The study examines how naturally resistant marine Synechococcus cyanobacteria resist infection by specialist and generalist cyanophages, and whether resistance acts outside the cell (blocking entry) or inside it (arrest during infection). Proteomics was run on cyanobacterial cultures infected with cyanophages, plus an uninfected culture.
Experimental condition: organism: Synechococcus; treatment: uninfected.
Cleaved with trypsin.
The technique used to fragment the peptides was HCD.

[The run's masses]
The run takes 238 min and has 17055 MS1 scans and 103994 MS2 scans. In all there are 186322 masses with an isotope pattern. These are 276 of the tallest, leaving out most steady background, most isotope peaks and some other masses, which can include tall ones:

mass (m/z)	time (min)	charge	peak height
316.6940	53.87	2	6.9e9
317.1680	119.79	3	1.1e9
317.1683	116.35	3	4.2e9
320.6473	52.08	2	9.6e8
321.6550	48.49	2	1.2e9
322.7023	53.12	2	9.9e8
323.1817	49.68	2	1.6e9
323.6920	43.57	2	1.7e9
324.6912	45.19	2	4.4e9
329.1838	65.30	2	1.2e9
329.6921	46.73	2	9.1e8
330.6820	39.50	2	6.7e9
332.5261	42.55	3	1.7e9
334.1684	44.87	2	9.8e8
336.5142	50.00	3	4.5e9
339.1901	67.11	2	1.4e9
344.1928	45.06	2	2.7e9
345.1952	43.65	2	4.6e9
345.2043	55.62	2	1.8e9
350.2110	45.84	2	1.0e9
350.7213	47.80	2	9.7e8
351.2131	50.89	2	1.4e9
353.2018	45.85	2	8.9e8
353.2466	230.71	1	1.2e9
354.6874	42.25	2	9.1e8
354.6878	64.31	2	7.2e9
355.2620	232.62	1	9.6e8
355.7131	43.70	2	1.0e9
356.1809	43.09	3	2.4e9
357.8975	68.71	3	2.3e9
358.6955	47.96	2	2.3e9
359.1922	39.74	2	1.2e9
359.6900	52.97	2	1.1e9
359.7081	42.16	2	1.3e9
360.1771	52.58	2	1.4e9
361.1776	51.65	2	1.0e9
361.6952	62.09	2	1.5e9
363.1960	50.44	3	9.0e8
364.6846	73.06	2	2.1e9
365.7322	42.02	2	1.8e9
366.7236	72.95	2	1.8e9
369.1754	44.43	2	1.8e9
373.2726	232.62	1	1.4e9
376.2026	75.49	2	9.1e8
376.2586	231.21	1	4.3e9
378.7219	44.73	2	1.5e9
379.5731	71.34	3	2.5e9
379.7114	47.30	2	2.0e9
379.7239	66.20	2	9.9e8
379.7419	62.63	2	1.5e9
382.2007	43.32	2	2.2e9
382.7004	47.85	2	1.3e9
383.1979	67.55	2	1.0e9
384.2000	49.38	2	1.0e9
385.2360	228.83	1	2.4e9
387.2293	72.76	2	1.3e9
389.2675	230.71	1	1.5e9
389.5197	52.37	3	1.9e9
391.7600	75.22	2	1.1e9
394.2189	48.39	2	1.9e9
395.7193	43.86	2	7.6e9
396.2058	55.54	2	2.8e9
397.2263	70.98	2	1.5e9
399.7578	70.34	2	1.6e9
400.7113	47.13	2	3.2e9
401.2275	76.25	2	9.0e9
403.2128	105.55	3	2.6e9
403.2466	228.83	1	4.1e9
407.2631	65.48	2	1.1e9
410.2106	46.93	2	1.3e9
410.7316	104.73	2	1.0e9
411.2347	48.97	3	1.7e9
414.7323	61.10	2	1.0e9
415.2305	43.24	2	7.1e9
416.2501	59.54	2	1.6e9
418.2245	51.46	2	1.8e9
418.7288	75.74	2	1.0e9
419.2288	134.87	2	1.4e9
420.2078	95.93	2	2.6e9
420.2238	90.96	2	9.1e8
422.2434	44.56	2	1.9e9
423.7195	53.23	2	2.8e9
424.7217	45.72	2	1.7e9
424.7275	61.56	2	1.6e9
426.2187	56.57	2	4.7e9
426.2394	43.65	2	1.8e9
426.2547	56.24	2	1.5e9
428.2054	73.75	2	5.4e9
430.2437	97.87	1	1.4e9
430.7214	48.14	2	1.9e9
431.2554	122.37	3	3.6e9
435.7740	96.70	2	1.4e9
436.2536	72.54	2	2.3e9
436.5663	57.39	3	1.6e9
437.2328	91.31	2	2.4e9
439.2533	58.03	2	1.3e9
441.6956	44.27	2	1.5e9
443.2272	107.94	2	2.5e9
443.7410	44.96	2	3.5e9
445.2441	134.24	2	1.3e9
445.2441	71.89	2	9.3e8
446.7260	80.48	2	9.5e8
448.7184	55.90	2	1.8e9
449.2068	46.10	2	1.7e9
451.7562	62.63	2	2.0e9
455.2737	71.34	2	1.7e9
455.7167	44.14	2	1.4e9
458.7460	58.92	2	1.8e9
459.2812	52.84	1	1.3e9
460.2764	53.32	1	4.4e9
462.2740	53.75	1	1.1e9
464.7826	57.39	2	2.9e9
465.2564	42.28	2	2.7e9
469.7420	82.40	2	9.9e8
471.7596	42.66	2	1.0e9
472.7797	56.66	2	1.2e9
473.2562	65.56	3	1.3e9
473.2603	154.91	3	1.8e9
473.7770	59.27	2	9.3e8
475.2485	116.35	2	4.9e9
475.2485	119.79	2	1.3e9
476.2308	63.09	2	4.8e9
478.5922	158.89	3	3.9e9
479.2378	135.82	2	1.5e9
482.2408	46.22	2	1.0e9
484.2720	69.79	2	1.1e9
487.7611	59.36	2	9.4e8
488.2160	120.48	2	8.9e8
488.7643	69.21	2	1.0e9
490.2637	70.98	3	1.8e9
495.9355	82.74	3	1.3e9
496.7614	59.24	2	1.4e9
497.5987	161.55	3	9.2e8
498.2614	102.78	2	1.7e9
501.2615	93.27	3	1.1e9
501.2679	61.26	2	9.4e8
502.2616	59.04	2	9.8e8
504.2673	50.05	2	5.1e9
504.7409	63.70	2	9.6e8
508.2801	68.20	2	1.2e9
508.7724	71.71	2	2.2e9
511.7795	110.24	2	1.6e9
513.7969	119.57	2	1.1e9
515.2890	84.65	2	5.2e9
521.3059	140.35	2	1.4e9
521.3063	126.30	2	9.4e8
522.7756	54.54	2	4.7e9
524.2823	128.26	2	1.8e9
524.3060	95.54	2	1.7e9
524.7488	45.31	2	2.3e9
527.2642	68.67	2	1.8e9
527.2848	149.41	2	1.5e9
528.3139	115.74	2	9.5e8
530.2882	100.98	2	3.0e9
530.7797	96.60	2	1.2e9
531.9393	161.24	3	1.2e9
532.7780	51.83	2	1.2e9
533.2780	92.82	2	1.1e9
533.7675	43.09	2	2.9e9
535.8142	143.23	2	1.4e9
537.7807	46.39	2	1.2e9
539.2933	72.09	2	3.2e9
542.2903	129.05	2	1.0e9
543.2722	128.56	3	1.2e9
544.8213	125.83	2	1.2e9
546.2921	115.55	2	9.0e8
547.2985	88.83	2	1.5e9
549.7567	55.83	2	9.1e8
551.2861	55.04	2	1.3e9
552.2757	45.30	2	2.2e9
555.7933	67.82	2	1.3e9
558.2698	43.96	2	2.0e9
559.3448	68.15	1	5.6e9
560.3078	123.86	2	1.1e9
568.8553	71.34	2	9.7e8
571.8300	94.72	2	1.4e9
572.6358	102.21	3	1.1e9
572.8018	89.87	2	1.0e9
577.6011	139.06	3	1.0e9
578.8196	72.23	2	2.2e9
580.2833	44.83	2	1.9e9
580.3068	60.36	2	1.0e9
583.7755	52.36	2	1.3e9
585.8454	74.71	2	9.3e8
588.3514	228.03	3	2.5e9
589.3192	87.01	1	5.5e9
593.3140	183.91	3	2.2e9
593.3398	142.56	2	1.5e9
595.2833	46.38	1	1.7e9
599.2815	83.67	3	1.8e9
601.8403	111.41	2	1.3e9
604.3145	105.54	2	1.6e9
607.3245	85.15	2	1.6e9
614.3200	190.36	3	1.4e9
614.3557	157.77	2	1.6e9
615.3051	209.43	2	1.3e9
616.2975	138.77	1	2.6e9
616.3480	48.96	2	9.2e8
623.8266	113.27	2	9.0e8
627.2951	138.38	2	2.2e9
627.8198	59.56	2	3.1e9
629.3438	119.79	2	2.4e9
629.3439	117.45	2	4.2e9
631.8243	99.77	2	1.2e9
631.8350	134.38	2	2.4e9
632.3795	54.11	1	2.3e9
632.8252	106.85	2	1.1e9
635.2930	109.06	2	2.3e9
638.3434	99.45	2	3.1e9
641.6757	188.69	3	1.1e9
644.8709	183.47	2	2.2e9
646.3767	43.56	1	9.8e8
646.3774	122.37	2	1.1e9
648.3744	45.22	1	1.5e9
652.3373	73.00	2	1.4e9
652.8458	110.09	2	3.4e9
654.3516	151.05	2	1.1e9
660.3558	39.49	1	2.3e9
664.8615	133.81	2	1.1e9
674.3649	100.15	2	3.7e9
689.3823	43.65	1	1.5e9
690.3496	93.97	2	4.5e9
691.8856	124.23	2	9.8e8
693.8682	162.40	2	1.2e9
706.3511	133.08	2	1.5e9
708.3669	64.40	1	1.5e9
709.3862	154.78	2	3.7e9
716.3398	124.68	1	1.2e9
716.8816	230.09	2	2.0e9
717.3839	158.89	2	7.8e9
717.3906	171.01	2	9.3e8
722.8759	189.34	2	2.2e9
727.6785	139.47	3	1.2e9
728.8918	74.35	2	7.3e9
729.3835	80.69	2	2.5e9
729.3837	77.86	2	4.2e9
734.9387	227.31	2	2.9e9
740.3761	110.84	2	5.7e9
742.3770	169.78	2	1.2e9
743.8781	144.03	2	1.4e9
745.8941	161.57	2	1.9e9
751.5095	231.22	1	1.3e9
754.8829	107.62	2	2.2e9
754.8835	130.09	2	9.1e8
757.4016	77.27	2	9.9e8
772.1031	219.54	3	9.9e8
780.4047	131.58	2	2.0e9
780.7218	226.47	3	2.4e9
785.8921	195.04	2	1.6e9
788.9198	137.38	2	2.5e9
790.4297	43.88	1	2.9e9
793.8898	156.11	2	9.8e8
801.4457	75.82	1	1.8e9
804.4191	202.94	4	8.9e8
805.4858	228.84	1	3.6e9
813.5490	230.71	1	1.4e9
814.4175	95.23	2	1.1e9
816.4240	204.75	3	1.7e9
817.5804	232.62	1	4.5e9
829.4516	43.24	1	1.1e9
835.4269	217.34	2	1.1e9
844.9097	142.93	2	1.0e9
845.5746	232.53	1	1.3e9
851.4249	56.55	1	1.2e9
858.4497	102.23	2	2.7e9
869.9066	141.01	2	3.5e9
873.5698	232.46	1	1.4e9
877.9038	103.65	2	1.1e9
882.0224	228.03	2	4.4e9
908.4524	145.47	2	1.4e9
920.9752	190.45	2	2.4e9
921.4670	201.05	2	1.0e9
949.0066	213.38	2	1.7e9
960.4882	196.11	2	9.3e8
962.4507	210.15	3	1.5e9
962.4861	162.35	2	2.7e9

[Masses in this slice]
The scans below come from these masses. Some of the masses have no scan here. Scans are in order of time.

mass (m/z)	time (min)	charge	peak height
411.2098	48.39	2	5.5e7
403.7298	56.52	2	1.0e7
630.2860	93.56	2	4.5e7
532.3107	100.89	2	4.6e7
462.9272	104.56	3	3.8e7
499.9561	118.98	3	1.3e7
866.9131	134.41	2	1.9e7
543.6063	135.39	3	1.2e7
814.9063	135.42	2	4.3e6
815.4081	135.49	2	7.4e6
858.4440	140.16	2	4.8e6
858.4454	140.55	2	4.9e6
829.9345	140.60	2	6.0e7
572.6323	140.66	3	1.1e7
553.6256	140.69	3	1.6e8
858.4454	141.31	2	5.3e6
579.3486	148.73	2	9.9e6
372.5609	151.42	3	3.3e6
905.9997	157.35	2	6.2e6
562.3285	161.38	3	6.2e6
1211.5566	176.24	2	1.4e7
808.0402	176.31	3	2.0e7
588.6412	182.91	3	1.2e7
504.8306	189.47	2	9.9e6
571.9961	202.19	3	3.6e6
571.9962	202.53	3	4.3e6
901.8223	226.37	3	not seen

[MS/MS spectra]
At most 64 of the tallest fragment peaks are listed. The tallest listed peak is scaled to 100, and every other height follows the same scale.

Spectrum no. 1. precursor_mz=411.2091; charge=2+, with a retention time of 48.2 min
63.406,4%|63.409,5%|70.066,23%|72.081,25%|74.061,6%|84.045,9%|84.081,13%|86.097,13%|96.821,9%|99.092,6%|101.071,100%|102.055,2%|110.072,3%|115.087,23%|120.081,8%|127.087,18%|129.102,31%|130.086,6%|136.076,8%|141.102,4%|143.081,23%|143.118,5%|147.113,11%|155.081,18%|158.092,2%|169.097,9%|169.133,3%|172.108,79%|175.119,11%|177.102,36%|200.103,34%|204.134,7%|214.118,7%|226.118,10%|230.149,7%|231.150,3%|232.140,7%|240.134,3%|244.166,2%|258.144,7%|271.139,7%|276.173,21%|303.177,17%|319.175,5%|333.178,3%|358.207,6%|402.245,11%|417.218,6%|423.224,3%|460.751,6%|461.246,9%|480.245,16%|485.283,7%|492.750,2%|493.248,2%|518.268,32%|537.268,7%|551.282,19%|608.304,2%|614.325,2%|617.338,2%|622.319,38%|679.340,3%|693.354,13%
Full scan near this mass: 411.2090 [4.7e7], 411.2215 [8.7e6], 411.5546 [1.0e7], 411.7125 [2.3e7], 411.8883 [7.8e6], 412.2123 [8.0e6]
Putative peptide: (+57.02)-AAAAGFEK (moderate, 70%)
Annotated peaks: 147.11 (y1), 423.22 (y3), 480.25 (y4), 551.28 (y5), 622.32 (y6), 693.35 (y7), 200.10 (b2), 271.14 (b3), 129.10 (y1-H2O), 130.09 (y1-NH3), 258.14 (y2-H2O), 101.07 (a1), 172.11 (a2), 115.09 (internal-AA-CO), 143.08 (internal-AA), 214.12 (internal-AAA), 84.05 (immonium E-H2O), 84.08 (immonium K-NH3), 102.06 (immonium E), 120.08 (immonium F)

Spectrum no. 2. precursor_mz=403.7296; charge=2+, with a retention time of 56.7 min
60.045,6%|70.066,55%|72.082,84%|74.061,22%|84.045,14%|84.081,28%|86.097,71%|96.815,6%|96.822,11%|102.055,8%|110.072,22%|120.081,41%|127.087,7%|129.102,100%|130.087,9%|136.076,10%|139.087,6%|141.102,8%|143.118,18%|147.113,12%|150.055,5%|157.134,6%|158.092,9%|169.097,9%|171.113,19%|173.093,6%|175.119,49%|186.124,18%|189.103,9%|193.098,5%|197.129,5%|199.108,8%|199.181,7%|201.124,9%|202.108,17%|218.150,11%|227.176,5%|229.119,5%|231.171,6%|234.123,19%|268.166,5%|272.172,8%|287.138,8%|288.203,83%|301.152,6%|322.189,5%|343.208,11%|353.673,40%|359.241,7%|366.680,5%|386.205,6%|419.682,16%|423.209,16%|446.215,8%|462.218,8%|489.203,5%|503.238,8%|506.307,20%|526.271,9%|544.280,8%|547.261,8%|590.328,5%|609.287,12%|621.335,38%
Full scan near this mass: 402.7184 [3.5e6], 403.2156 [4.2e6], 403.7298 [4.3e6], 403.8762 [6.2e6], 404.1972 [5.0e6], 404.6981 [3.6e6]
Putative peptide: GKDFALR (very strong, 98%)
Annotated peaks: 175.12 (y1), 288.20 (y2), 359.24 (y3), 506.31 (y4), 621.34 (y5), 186.12 (b2), 301.15 (b3), 158.09 (y1-NH3), 169.10 (b2-NH3), 84.08 (immonium K-NH3), 86.10 (immonium L/I), 120.08 (immonium F)

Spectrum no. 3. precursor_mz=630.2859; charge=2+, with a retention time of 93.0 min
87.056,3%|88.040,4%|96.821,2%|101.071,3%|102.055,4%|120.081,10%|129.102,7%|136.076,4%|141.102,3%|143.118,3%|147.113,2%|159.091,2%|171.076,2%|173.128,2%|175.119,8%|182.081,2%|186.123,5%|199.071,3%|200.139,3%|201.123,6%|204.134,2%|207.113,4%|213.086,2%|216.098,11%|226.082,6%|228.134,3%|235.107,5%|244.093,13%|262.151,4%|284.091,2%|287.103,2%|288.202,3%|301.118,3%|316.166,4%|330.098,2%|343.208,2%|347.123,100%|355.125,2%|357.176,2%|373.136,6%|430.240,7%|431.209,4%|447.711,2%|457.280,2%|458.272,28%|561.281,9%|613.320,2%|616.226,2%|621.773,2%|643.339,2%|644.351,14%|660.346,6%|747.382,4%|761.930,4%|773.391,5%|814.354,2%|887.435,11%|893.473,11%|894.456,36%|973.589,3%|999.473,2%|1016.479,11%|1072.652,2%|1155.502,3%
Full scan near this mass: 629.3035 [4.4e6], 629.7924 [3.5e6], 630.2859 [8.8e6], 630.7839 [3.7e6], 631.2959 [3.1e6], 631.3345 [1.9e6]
Putative peptide: NEENEWPVSR (very strong, 99%)
Annotated peaks: 175.12 (y1), 262.15 (y2), 458.27 (y4), 644.35 (y5), 773.39 (y6), 887.44 (y7), 1016.48 (y8), 244.09 (b2), 373.14 (b3), 616.23 (b5), 343.21 (y3-H2O), 226.08 (b2-H2O), 355.13 (b3-H2O), 87.06 (a1), 216.10 (a2), 621.77 (precursor-NH3^2), 102.06 (immonium E), 159.09 (immonium W)

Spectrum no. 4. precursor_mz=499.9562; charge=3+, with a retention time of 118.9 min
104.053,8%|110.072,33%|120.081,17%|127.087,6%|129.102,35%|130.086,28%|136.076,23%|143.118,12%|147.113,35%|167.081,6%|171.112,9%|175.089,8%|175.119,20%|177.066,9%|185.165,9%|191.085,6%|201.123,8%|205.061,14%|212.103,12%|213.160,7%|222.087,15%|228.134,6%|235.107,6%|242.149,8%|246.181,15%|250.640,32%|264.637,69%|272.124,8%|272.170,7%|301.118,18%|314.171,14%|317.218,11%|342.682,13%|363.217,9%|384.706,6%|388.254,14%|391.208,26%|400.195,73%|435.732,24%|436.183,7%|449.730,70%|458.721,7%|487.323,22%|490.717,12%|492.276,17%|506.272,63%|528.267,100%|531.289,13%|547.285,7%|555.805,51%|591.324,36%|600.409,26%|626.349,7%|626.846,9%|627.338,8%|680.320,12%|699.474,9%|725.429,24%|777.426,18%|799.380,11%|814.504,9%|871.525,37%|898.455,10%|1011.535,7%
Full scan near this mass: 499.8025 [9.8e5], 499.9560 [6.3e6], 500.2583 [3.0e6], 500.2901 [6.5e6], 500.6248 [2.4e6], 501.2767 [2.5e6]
Putative peptide: RYAHVGDVIVAAVK (very strong, 99%)
Annotated peaks: 147.11 (y1), 246.18 (y2), 317.22 (y3), 388.25 (y4), 487.32 (y5), 600.41 (y6), 699.47 (y7), 814.50 (y8), 871.53 (y9), 391.21 (b3), 528.27 (b4), 264.64 (b4^2), 627.34 (b5), 314.17 (b5^2), 342.68 (b6^2), 799.38 (b7), 400.20 (b7^2), 898.46 (b8), 449.73 (b8^2), 1011.54 (b9), 506.27 (b9^2), 555.81 (b10^2), 591.32 (b11^2), 626.85 (b12^2), 129.10 (y1-H2O), 130.09 (y1-NH3), 363.22 (a3), 143.12 (internal-VA-CO), 171.11 (internal-VA), 185.17 (internal-VI-CO), 213.16 (internal-VI), 235.11 (internal-YA), 242.15 (internal-VAA), 272.12 (internal-VGD), 110.07 (immonium H), 136.08 (immonium Y)

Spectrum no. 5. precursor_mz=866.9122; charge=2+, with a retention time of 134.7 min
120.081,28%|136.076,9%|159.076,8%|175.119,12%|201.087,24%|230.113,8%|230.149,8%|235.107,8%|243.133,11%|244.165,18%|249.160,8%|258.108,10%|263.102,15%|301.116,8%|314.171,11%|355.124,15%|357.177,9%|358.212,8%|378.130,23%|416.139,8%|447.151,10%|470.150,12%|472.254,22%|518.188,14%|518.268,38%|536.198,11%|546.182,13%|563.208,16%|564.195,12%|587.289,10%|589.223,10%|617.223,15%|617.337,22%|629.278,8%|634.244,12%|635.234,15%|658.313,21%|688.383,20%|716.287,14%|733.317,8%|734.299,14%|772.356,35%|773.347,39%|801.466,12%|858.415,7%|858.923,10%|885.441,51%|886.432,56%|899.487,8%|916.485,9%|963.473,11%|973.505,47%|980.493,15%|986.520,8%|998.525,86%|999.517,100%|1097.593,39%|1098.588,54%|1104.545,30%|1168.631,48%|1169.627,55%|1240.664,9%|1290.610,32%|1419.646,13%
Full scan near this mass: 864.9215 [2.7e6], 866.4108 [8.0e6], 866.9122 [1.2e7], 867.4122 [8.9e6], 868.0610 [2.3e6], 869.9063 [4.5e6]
Putative peptide: AEIEGEMGDLAVGSQAR (very strong, 99%)
Annotated peaks: 175.12 (y1), 518.27 (y5), 617.34 (y6), 916.49 (y9), 973.51 (y10), 1104.55 (y11), 1290.61 (y13), 1419.65 (y14), 201.09 (b2), 314.17 (b3), 629.28 (b6), 357.18 (internal-GDLA), 447.15 (internal-EGEM)

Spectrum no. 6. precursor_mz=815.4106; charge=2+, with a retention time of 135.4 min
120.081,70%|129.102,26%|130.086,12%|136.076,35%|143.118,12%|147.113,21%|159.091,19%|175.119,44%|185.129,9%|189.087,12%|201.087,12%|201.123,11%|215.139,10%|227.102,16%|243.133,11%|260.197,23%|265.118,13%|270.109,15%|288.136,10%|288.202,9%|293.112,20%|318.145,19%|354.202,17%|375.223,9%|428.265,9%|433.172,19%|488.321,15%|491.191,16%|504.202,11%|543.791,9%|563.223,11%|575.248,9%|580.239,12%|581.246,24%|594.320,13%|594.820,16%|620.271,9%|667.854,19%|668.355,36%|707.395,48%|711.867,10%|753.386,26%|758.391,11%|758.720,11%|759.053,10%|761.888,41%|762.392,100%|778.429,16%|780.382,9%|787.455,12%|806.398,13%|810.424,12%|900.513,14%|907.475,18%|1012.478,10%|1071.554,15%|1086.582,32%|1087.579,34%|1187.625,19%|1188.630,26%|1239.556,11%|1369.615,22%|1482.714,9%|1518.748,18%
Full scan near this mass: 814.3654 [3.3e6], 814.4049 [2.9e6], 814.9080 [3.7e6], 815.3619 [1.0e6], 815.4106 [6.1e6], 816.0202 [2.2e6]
Putative peptide: RGETPDELNLEDLK as its M+1 isotope (weak, 60%)
Annotated peaks: 147.11 (y1), 260.20 (y2), 375.22 (y3), 1012.48 (b9), 1369.62 (b12), 1482.71 (b13), 129.10 (y1-H2O), 130.09 (y1-NH3), 806.40 (precursor-NH3^2)

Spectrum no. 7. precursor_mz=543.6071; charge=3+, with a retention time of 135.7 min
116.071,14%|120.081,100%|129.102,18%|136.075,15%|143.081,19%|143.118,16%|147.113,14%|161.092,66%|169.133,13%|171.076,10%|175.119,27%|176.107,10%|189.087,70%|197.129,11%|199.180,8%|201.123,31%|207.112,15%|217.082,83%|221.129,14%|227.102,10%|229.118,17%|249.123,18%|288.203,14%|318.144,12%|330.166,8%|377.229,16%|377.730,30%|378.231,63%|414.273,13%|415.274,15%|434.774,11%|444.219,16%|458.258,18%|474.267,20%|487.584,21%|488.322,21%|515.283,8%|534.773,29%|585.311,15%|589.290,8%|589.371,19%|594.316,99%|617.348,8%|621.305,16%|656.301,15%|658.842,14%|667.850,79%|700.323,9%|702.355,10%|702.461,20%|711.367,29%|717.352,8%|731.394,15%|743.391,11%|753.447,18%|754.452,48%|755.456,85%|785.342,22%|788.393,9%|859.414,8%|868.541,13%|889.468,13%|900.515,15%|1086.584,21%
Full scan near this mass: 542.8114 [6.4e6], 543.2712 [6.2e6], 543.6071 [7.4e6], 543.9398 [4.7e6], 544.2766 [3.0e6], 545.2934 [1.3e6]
Putative peptide: RGETPDELNLEDLK (strong, 90%)
Annotated peaks: 147.11 (y1), 617.35 (y5), 731.39 (y6), 444.22 (b4), 656.30 (b6), 785.34 (b7), 129.10 (y1-H2O)

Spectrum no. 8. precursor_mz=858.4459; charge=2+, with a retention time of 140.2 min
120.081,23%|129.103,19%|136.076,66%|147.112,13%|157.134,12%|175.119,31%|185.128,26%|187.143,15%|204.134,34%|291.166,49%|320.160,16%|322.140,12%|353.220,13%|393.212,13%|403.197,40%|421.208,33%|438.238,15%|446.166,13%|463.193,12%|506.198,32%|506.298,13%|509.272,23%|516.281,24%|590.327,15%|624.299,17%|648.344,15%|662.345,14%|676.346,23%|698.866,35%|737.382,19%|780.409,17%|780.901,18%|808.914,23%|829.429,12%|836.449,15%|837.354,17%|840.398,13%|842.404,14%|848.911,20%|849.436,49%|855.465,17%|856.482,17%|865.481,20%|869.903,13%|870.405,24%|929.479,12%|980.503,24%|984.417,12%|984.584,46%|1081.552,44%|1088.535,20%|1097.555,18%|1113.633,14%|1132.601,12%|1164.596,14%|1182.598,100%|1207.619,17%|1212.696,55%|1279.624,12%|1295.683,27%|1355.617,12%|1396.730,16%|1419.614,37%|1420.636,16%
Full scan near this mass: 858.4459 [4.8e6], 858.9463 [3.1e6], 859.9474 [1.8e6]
Putative peptide: no confident match

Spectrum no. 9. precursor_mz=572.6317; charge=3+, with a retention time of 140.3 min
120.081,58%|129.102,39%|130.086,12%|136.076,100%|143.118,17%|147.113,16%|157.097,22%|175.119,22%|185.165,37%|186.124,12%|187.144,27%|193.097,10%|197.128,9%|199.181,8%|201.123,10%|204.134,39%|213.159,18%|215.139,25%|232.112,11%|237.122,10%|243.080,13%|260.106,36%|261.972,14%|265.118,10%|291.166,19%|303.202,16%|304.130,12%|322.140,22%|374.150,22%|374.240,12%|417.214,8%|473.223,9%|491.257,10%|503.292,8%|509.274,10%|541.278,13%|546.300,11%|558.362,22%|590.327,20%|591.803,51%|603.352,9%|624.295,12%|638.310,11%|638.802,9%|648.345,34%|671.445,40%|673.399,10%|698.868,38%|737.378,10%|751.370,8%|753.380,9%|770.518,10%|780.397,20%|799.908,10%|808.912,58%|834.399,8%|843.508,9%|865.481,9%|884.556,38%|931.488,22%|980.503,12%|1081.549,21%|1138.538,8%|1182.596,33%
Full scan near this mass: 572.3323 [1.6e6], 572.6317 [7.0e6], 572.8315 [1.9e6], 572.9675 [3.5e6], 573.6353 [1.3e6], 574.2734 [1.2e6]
Putative peptide: none found

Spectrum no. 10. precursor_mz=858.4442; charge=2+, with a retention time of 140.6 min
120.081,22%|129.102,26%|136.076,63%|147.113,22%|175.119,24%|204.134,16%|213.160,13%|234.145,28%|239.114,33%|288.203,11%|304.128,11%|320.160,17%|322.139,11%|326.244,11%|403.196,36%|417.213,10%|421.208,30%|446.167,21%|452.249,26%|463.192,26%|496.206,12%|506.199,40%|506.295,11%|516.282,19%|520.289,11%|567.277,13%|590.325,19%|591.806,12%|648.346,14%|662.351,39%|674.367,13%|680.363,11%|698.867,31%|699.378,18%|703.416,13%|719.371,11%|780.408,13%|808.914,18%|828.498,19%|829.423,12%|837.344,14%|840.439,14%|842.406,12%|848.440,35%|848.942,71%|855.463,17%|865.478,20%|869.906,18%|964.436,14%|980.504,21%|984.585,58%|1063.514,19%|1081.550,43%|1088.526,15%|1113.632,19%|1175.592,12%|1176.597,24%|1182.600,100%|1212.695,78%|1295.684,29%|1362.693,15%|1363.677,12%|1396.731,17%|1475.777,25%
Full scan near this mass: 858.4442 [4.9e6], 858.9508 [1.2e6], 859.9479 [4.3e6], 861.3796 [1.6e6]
Putative peptide: VGYTITTDK(+57.02)LDAFSK (strong, 90%)
Annotated peaks: 147.11 (y1), 234.15 (y2), 452.25 (y4), 567.28 (y5), 680.36 (y6), 865.48 (y7), 980.50 (y8), 1081.55 (y9), 1182.60 (y10), 591.81 (y10^2), 1295.68 (y11), 648.35 (y11^2), 1396.73 (y12), 698.87 (y12^2), 780.41 (y13^2), 808.91 (y14^2), 320.16 (b3), 421.21 (b4), 662.35 (y6-H2O), 403.20 (b4-H2O), 516.28 (b5-H2O), 129.10 (a2), 304.13 (internal-GYT-H2O), 322.14 (internal-GYT), 120.08 (immonium F), 136.08 (immonium Y)

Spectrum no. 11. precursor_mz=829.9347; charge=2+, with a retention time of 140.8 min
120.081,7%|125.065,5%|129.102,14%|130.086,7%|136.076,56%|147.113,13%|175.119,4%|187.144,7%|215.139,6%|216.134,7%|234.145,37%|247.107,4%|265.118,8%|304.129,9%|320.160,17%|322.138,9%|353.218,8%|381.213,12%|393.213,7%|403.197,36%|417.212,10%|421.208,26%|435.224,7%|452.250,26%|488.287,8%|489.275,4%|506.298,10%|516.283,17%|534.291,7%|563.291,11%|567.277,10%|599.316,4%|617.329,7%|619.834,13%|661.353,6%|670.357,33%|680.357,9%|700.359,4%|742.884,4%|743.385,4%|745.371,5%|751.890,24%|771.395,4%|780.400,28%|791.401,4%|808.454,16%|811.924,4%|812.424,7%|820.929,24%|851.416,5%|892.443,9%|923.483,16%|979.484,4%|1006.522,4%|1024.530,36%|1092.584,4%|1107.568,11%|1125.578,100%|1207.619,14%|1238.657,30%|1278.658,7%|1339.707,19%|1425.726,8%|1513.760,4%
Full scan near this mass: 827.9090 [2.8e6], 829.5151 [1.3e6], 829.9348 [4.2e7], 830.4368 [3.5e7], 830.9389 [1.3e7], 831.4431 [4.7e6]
Against scan 10, the neutral mass is about 57.02 Da lighter. Shared peaks include that scan's b3, b4, y1, y2, y4, y5 and y6. Moved by the same mass, divided by the ion's charge: scan 10's y7 to 808.45, y8 to 923.48, y9 to 1024.53, y10 to 1125.58, y10^2 to 563.29.
Putative peptide: VGYTITTDKLDAFSK (very strong, 99%)
Annotated peaks: 147.11 (y1), 234.15 (y2), 381.21 (y3), 452.25 (y4), 567.28 (y5), 680.36 (y6), 808.45 (y7), 923.48 (y8), 1024.53 (y9), 1125.58 (y10), 563.29 (y10^2), 1238.66 (y11), 619.83 (y11^2), 1339.71 (y12), 670.36 (y12^2), 751.89 (y13^2), 780.40 (y14^2), 320.16 (b3), 421.21 (b4), 534.29 (b5), 851.42 (b8), 1092.58 (b10), 1207.62 (b11), 1278.66 (b12), 1425.73 (b13), 130.09 (y1-NH3), 216.13 (y2-H2O), 435.22 (y4-NH3), 1006.52 (y9-H2O), 1107.57 (y10-H2O), 661.35 (y12-H2O^2), 742.88 (y13-H2O^2), 771.40 (y14-H2O^2), 403.20 (b4-H2O), 516.28 (b5-H2O), 617.33 (b6-H2O), 129.10 (a2), 393.21 (a4), 506.30 (a5), 820.93 (precursor-H2O^2), 187.14 (internal-TI-CO), 215.14 (internal-TI), 247.11 (internal-YT-H2O), 265.12 (internal-YT), 304.13 (internal-GYT-H2O), 322.14 (internal-GYT), 120.08 (immonium F), 136.08 (immonium Y), 743.39 (y13-H2O^2+i)

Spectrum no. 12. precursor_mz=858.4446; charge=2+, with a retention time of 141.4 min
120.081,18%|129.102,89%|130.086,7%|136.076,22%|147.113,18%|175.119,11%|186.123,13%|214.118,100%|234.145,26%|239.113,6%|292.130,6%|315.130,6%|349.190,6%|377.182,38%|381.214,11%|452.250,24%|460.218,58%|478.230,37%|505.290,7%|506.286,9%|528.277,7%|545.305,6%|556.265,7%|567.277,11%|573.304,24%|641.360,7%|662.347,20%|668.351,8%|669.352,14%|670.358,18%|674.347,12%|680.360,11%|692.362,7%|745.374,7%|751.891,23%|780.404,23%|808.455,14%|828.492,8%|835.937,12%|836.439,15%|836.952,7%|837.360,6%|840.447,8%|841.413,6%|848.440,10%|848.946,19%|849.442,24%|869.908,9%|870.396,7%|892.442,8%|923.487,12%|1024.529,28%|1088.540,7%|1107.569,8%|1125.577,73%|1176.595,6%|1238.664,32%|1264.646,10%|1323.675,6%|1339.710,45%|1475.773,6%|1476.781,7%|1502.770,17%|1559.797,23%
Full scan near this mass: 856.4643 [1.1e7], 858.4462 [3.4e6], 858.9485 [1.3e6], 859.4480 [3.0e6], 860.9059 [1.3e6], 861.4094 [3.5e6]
The same precursor as scan 10. A modification may sit on another residue here, which would move the fragments between the two sites. The peaks in common include scan 10's y1, y2, y4, y5 and y6.
Putative peptide: (+57.02)-VGYTITTDKLDAFSK (strong, 90%)
Annotated peaks: 147.11 (y1), 234.15 (y2), 381.21 (y3), 452.25 (y4), 567.28 (y5), 680.36 (y6), 808.46 (y7), 923.49 (y8), 1024.53 (y9), 1125.58 (y10), 1238.66 (y11), 1339.71 (y12), 670.36 (y12^2), 1502.77 (y13), 751.89 (y13^2), 1559.80 (y14), 780.40 (y14^2), 214.12 (b2), 377.18 (b3), 478.23 (b4), 692.36 (b6), 1264.65 (b11), 130.09 (y1-NH3), 662.35 (y6-H2O), 1107.57 (y10-H2O), 460.22 (b4-H2O), 573.30 (b5-H2O), 674.35 (b6-H2O), 129.10 (a1), 186.12 (a2), 349.19 (a3), 849.44 (precursor-H2O^2), 120.08 (immonium F), 136.08 (immonium Y)

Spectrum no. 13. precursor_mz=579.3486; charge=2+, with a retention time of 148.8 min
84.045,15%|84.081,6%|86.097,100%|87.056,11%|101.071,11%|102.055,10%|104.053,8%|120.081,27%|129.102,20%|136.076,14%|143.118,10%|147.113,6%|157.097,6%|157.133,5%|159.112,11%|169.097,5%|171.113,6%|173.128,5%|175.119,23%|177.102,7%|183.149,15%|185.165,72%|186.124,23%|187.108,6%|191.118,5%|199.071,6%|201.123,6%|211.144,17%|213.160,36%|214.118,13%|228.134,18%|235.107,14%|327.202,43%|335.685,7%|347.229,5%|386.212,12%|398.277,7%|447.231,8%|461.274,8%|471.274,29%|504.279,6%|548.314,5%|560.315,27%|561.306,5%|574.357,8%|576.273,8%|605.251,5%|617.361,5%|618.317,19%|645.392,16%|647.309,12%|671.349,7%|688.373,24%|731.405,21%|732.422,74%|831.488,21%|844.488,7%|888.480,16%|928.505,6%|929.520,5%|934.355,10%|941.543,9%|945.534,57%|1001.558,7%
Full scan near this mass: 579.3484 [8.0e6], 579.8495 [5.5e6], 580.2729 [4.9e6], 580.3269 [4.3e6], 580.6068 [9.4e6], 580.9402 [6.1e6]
Putative peptide: VLNVSALNSLK (very strong, 99%)
Annotated peaks: 147.11 (y1), 347.23 (y3), 461.27 (y4), 574.36 (y5), 645.39 (y6), 732.42 (y7), 831.49 (y8), 945.53 (y9), 213.16 (b2), 327.20 (b3), 129.10 (y1-H2O), 928.51 (y9-NH3), 185.17 (a2), 159.11 (internal-VS-CO), 169.10 (internal-VS-H2O), 173.13 (internal-SL-CO), 186.12 (internal-NV-CO), 187.11 (internal-VS), 201.12 (internal-SL), 214.12 (internal-NV), 228.13 (internal-LN), 84.08 (immonium K-NH3), 86.10 (immonium L/I), 87.06 (immonium N)

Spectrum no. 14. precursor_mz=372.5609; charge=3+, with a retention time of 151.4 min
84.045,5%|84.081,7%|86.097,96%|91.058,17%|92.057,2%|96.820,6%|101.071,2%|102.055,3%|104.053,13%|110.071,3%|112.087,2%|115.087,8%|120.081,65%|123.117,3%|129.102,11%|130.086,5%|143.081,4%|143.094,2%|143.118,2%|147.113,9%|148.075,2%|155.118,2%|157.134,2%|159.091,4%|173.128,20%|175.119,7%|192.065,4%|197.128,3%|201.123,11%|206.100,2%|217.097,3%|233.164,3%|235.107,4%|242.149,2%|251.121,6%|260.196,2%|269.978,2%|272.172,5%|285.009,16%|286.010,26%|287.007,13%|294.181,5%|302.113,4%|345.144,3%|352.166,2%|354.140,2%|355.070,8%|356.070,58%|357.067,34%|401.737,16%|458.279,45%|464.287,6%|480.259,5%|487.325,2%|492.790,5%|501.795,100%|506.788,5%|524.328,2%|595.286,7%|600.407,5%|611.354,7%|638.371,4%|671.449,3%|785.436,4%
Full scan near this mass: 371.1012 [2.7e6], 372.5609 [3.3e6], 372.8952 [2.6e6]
Putative peptide: LSLFNLRPR (very strong, 99%)
Annotated peaks: 175.12 (y1), 272.17 (y2), 401.74 (y6^2), 458.28 (y7^2), 501.80 (y8^2), 201.12 (b2), 524.33 (y4-NH3), 638.37 (y5-NH3), 785.44 (y6-NH3), 492.79 (y8-H2O^2), 173.13 (a2), 86.10 (immonium L/I), 112.09 (immonium R-NH3), 120.08 (immonium F)

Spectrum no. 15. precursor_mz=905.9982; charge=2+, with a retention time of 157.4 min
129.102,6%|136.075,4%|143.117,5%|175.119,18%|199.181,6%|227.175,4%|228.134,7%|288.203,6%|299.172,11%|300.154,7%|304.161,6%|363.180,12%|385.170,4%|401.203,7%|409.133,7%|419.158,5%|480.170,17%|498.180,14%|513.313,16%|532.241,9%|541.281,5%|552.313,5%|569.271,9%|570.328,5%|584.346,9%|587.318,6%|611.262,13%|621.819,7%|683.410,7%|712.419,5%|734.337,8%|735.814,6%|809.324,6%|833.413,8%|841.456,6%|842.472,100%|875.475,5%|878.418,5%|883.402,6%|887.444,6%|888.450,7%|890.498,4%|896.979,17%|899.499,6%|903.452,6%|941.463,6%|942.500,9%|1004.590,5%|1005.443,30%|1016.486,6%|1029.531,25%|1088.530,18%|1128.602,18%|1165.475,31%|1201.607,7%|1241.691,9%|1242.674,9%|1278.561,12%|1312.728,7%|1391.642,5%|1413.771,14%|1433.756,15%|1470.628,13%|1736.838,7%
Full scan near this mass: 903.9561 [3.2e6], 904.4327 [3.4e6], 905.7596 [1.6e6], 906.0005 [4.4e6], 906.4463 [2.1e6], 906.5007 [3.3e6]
Putative peptide: AGVAVTALVSTEQAPQLR (strong, 90%)
Annotated peaks: 175.12 (y1), 288.20 (y2), 513.31 (y4), 584.35 (y5), 712.42 (y6), 841.46 (y7), 942.50 (y8), 1029.53 (y9), 1128.60 (y10), 1241.69 (y11), 1312.73 (y12), 1413.77 (y13), 228.13 (b3), 299.17 (b4), 570.33 (b7), 683.41 (b8), 552.31 (b7-H2O)

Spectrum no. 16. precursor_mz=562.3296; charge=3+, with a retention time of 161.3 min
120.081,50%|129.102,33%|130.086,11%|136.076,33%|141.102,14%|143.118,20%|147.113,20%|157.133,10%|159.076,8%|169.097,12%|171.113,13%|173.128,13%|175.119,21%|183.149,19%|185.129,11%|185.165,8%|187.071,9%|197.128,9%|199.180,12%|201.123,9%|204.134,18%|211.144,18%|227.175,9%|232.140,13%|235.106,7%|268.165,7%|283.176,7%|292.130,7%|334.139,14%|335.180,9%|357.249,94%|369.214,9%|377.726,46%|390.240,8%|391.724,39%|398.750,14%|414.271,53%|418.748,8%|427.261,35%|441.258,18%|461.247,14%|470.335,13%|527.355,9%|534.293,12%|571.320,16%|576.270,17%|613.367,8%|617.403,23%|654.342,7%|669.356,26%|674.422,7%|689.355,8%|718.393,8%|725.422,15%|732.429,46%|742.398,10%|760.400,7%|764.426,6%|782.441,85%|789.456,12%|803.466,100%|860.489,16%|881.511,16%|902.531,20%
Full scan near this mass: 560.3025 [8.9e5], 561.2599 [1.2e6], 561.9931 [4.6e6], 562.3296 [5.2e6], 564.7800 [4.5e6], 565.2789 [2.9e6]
Putative peptide: unknown

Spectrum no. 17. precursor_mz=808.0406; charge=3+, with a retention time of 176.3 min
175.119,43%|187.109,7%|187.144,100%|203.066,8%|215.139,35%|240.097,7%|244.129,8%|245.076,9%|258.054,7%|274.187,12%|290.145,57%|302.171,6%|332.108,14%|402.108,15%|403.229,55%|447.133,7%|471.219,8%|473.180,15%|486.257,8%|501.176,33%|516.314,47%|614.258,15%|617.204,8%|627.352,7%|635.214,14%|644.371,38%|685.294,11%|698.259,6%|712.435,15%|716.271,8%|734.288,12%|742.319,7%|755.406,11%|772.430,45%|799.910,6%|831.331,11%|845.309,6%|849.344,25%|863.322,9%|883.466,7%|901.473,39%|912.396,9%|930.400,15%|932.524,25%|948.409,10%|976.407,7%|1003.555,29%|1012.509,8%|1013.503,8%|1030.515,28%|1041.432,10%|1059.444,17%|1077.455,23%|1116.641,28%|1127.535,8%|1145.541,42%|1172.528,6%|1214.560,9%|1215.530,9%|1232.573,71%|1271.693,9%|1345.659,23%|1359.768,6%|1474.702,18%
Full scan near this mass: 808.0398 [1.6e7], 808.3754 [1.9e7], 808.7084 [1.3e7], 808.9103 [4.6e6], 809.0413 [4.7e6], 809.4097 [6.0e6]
Putative peptide: TISTTDDDVELSDEEQQLLDR (very strong, 99%)
Annotated peaks: 175.12 (y1), 290.15 (y2), 403.23 (y3), 516.31 (y4), 644.37 (y5), 772.43 (y6), 901.47 (y7), 1030.52 (y8), 1145.54 (y9), 1232.57 (y10), 1345.66 (y11), 1474.70 (y12), 215.14 (b2), 302.17 (b3), 849.34 (b8), 948.41 (b9), 1077.46 (b10), 755.41 (y6-NH3), 883.47 (y7-H2O), 1012.51 (y8-H2O), 1127.54 (y9-H2O), 1214.56 (y10-H2O), 486.26 (b5-H2O), 831.33 (b8-H2O), 930.40 (b9-H2O), 1059.44 (b10-H2O), 1172.53 (b11-H2O), 187.14 (a2), 203.07 (internal-SD), 245.08 (internal-DE), 332.11 (internal-TDD), 447.13 (internal-TDDD)

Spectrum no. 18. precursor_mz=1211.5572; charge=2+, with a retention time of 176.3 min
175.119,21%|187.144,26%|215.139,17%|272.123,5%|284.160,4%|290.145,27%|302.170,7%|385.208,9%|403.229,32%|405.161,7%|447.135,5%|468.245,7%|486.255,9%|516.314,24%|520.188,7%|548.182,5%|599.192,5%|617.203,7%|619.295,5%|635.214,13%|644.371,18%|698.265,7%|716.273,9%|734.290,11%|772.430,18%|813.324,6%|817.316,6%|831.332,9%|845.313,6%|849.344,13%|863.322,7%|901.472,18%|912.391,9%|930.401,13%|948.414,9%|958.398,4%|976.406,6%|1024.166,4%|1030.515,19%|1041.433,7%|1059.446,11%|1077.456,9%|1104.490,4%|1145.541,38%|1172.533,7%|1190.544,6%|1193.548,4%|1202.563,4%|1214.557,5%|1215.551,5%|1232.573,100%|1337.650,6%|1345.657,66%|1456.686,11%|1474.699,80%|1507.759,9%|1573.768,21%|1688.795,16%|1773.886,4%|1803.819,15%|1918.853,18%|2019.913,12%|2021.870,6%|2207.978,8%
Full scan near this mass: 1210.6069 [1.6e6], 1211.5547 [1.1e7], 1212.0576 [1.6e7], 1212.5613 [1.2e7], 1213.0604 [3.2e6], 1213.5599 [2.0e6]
The same neutral mass as scan 17, at another charge and at about the same time. Shared peaks include that scan's y5, y6, y7, y8, y9, y10, y11 and y12.
Putative peptide: TISTTDDDVELSDEEQQLLDR (very strong, 99%)
Annotated peaks: 175.12 (y1), 290.15 (y2), 403.23 (y3), 516.31 (y4), 644.37 (y5), 772.43 (y6), 901.47 (y7), 1030.52 (y8), 1145.54 (y9), 1232.57 (y10), 1345.66 (y11), 1474.70 (y12), 1573.77 (y13), 1688.80 (y14), 1803.82 (y15), 1918.85 (y16), 2207.98 (y19), 1104.49 (y19^2), 215.14 (b2), 302.17 (b3), 619.30 (b6), 849.34 (b8), 948.41 (b9), 1077.46 (b10), 1190.54 (b11), 1214.56 (y10-H2O), 1215.55 (y10-NH3), 1456.69 (y12-H2O), 284.16 (b3-H2O), 385.21 (b4-H2O), 486.26 (b5-H2O), 831.33 (b8-H2O), 930.40 (b9-H2O), 1059.45 (b10-H2O), 1172.53 (b11-H2O), 187.14 (a2), 405.16 (internal-STTD), 447.14 (internal-TDDD)

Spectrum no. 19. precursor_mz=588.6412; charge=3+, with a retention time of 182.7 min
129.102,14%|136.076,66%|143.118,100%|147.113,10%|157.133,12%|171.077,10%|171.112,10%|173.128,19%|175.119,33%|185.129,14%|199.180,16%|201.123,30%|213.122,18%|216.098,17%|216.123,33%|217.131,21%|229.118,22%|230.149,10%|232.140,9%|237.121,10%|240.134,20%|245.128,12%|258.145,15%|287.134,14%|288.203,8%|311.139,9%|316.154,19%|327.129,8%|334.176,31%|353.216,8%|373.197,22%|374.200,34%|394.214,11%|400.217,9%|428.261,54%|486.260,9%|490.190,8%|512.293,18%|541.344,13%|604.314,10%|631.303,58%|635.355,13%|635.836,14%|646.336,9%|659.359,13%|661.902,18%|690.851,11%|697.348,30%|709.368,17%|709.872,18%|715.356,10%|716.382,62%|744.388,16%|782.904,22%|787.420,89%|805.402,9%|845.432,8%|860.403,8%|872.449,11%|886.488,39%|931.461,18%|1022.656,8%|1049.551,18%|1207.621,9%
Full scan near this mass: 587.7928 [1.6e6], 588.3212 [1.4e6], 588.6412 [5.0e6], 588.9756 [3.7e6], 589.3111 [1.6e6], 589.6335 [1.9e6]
Putative peptide: ALSVDAGTYVAGFSHLR (moderate, 75%)
Annotated peaks: 175.12 (y1), 288.20 (y2), 512.29 (y4), 659.36 (y5), 716.38 (y6), 787.42 (y7), 394.21 (y7^2), 886.49 (y8), 1049.55 (y9), 1207.62 (y11), 604.31 (y11^2), 697.35 (y13^2), 185.13 (b2), 486.26 (b5), 715.36 (b8), 353.22 (b4-H2O), 157.13 (a2), 334.18 (internal-YVA), 136.08 (immonium Y)

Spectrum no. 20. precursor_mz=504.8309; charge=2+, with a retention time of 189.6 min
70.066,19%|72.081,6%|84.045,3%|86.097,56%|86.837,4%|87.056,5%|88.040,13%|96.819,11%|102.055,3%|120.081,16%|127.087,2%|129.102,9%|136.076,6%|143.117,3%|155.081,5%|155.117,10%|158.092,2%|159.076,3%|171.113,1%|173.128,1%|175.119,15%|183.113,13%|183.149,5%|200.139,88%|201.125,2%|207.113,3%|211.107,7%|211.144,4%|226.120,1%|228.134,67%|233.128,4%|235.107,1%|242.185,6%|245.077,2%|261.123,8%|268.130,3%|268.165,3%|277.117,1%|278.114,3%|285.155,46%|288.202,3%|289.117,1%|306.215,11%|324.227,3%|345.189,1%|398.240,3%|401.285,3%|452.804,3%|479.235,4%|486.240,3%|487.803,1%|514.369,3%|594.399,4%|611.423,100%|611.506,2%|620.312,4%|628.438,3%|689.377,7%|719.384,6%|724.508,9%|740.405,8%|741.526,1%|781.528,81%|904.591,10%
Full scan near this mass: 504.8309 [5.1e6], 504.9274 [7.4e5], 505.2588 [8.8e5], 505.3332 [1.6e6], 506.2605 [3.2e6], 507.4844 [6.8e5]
Putative peptide: NLGLPLLIR (very strong, 99%)
Annotated peaks: 175.12 (y1), 288.20 (y2), 401.29 (y3), 514.37 (y4), 611.42 (y5), 306.22 (y5^2), 724.51 (y6), 781.53 (y7), 228.13 (b2), 285.16 (b3), 398.24 (b4), 158.09 (y1-NH3), 594.40 (y5-NH3), 211.11 (b2-NH3), 268.13 (b3-NH3), 87.06 (a1), 200.14 (a2), 143.12 (internal-LG-CO), 171.11 (internal-LG), 183.15 (internal-LP-CO), 211.14 (internal-LP), 268.17 (internal-GLP), 324.23 (internal-LPL), 70.07 (immonium P), 86.10 (immonium L/I)

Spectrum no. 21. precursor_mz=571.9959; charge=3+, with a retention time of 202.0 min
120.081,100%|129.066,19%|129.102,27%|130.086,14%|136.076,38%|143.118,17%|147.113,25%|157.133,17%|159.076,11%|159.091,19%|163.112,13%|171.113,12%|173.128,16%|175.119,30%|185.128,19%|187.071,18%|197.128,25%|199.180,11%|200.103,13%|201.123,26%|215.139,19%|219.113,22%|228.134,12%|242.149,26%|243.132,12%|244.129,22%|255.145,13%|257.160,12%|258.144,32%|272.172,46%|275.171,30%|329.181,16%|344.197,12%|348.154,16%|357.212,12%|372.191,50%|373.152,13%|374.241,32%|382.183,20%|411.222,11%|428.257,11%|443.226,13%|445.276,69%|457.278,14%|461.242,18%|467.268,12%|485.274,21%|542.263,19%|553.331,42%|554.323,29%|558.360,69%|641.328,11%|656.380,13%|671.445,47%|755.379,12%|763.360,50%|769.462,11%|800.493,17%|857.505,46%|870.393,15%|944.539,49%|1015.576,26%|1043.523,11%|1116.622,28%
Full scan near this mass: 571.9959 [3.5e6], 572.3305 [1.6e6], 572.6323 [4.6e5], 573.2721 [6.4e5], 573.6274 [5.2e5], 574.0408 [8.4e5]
Putative peptide: GALSGVITASGELLAVQK (very strong, 99%)
Annotated peaks: 147.11 (y1), 275.17 (y2), 374.24 (y3), 445.28 (y4), 558.36 (y5), 671.45 (y6), 800.49 (y7), 857.51 (y8), 944.54 (y9), 1015.58 (y10), 1116.62 (y11), 129.07 (b2), 242.15 (b3), 329.18 (b4), 485.27 (b6), 129.10 (y1-H2O), 130.09 (y1-NH3), 257.16 (y2-H2O), 258.14 (y2-NH3), 357.21 (y3-NH3), 656.38 (y13-NH3^2), 457.28 (a6), 143.12 (internal-AV-CO), 157.13 (internal-AL-CO), 159.08 (internal-AS), 171.11 (internal-AV), 173.13 (internal-LS-CO), 185.13 (internal-AL), 187.07 (internal-GE), 197.13 (internal-IT-H2O), 201.12 (internal-LS), 215.14 (internal-IT), 228.13 (internal-VQ), 243.13 (internal-EL), 244.13 (internal-SGV)

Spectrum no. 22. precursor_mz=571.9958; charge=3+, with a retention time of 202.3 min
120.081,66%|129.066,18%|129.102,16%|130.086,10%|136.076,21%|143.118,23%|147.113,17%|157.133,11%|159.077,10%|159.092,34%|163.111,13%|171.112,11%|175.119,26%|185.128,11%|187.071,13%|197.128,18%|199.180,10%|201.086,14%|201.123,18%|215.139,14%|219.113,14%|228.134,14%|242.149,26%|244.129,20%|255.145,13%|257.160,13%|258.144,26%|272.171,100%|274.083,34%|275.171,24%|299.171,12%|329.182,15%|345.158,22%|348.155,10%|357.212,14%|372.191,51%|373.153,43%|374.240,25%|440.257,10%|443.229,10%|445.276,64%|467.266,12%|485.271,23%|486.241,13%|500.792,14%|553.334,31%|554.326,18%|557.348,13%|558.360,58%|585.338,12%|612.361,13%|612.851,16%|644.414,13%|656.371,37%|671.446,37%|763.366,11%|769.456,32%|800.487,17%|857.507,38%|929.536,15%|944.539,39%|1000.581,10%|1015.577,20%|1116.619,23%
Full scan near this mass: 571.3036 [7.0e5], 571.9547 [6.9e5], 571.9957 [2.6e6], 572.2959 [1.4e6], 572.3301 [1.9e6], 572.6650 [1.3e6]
Same precursor as scan 21 and at about the same time. The peaks in common include that scan's y4, y5, y6, y7, y8, y9, y10 and y11.
Putative peptide: GALSGVITASGELLAVQK (very strong, 99%)
Annotated peaks: 147.11 (y1), 275.17 (y2), 374.24 (y3), 445.28 (y4), 558.36 (y5), 671.45 (y6), 800.49 (y7), 857.51 (y8), 944.54 (y9), 1015.58 (y10), 1116.62 (y11), 129.07 (b2), 242.15 (b3), 329.18 (b4), 485.27 (b6), 129.10 (y1-H2O), 130.09 (y1-NH3), 257.16 (y2-H2O), 258.14 (y2-NH3), 357.21 (y3-NH3), 467.27 (b6-H2O), 244.13 (internal-SGV), 299.17 (internal-AVQ)

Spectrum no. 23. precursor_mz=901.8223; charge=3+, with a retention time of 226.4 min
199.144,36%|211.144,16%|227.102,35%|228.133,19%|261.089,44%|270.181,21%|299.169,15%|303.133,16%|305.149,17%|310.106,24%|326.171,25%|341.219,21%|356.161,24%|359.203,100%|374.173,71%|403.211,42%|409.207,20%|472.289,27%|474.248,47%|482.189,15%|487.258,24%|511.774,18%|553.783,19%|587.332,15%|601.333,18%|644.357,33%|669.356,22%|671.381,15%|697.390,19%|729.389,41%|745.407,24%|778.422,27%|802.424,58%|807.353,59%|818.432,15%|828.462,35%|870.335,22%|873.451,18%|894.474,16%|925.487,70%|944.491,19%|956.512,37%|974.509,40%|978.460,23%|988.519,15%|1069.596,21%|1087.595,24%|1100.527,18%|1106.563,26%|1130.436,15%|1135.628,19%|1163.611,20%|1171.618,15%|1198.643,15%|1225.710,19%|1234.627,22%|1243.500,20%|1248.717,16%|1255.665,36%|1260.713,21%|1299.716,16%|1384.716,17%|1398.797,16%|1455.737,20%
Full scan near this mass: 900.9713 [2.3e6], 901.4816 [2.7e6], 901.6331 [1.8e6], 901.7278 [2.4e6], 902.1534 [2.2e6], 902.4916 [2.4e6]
Putative peptide: RDPAAGPLFPLLAEGELQVQELPSR (very strong, 99%)
Annotated peaks: 359.20 (y3), 472.29 (y4), 601.33 (y5), 729.39 (y6), 828.46 (y7), 956.51 (y8), 1069.60 (y9), 1198.64 (y10), 1255.67 (y11), 1384.72 (y12), 1455.74 (y13), 778.42 (b8), 925.49 (b9), 511.77 (b10^2), 1135.63 (b11), 1248.72 (b12), 228.13 (y4-NH3^2), 341.22 (internal-LQV)

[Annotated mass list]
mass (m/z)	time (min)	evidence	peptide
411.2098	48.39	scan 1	(+57.02)-AAAAGFEK (uncertain)
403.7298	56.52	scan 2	GKDFALR
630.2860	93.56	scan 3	NEENEWPVSR
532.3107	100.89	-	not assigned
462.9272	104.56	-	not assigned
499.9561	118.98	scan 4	RYAHVGDVIVAAVK
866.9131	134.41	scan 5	AEIEGEMGDLAVGSQAR
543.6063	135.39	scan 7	RGETPDELNLEDLK
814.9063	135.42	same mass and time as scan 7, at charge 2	RGETPDELNLEDLK
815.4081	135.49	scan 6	RGETPDELNLEDLK as its M+1 isotope (uncertain)
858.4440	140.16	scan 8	not assigned
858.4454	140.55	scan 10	VGYTITTDK(+57.02)LDAFSK
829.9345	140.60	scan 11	VGYTITTDKLDAFSK
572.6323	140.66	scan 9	not assigned
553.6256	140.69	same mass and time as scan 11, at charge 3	VGYTITTDKLDAFSK
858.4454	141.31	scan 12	(+57.02)-VGYTITTDKLDAFSK
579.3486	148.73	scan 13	VLNVSALNSLK
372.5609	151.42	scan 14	LSLFNLRPR
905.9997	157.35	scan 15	AGVAVTALVSTEQAPQLR
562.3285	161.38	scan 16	not assigned
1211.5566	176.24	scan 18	TISTTDDDVELSDEEQQLLDR
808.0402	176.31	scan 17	TISTTDDDVELSDEEQQLLDR
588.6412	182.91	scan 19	ALSVDAGTYVAGFSHLR (uncertain)
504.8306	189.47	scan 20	NLGLPLLIR
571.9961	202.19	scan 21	GALSGVITASGELLAVQK
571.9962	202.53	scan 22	GALSGVITASGELLAVQK
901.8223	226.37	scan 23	RDPAAGPLFPLLAEGELQVQELPSR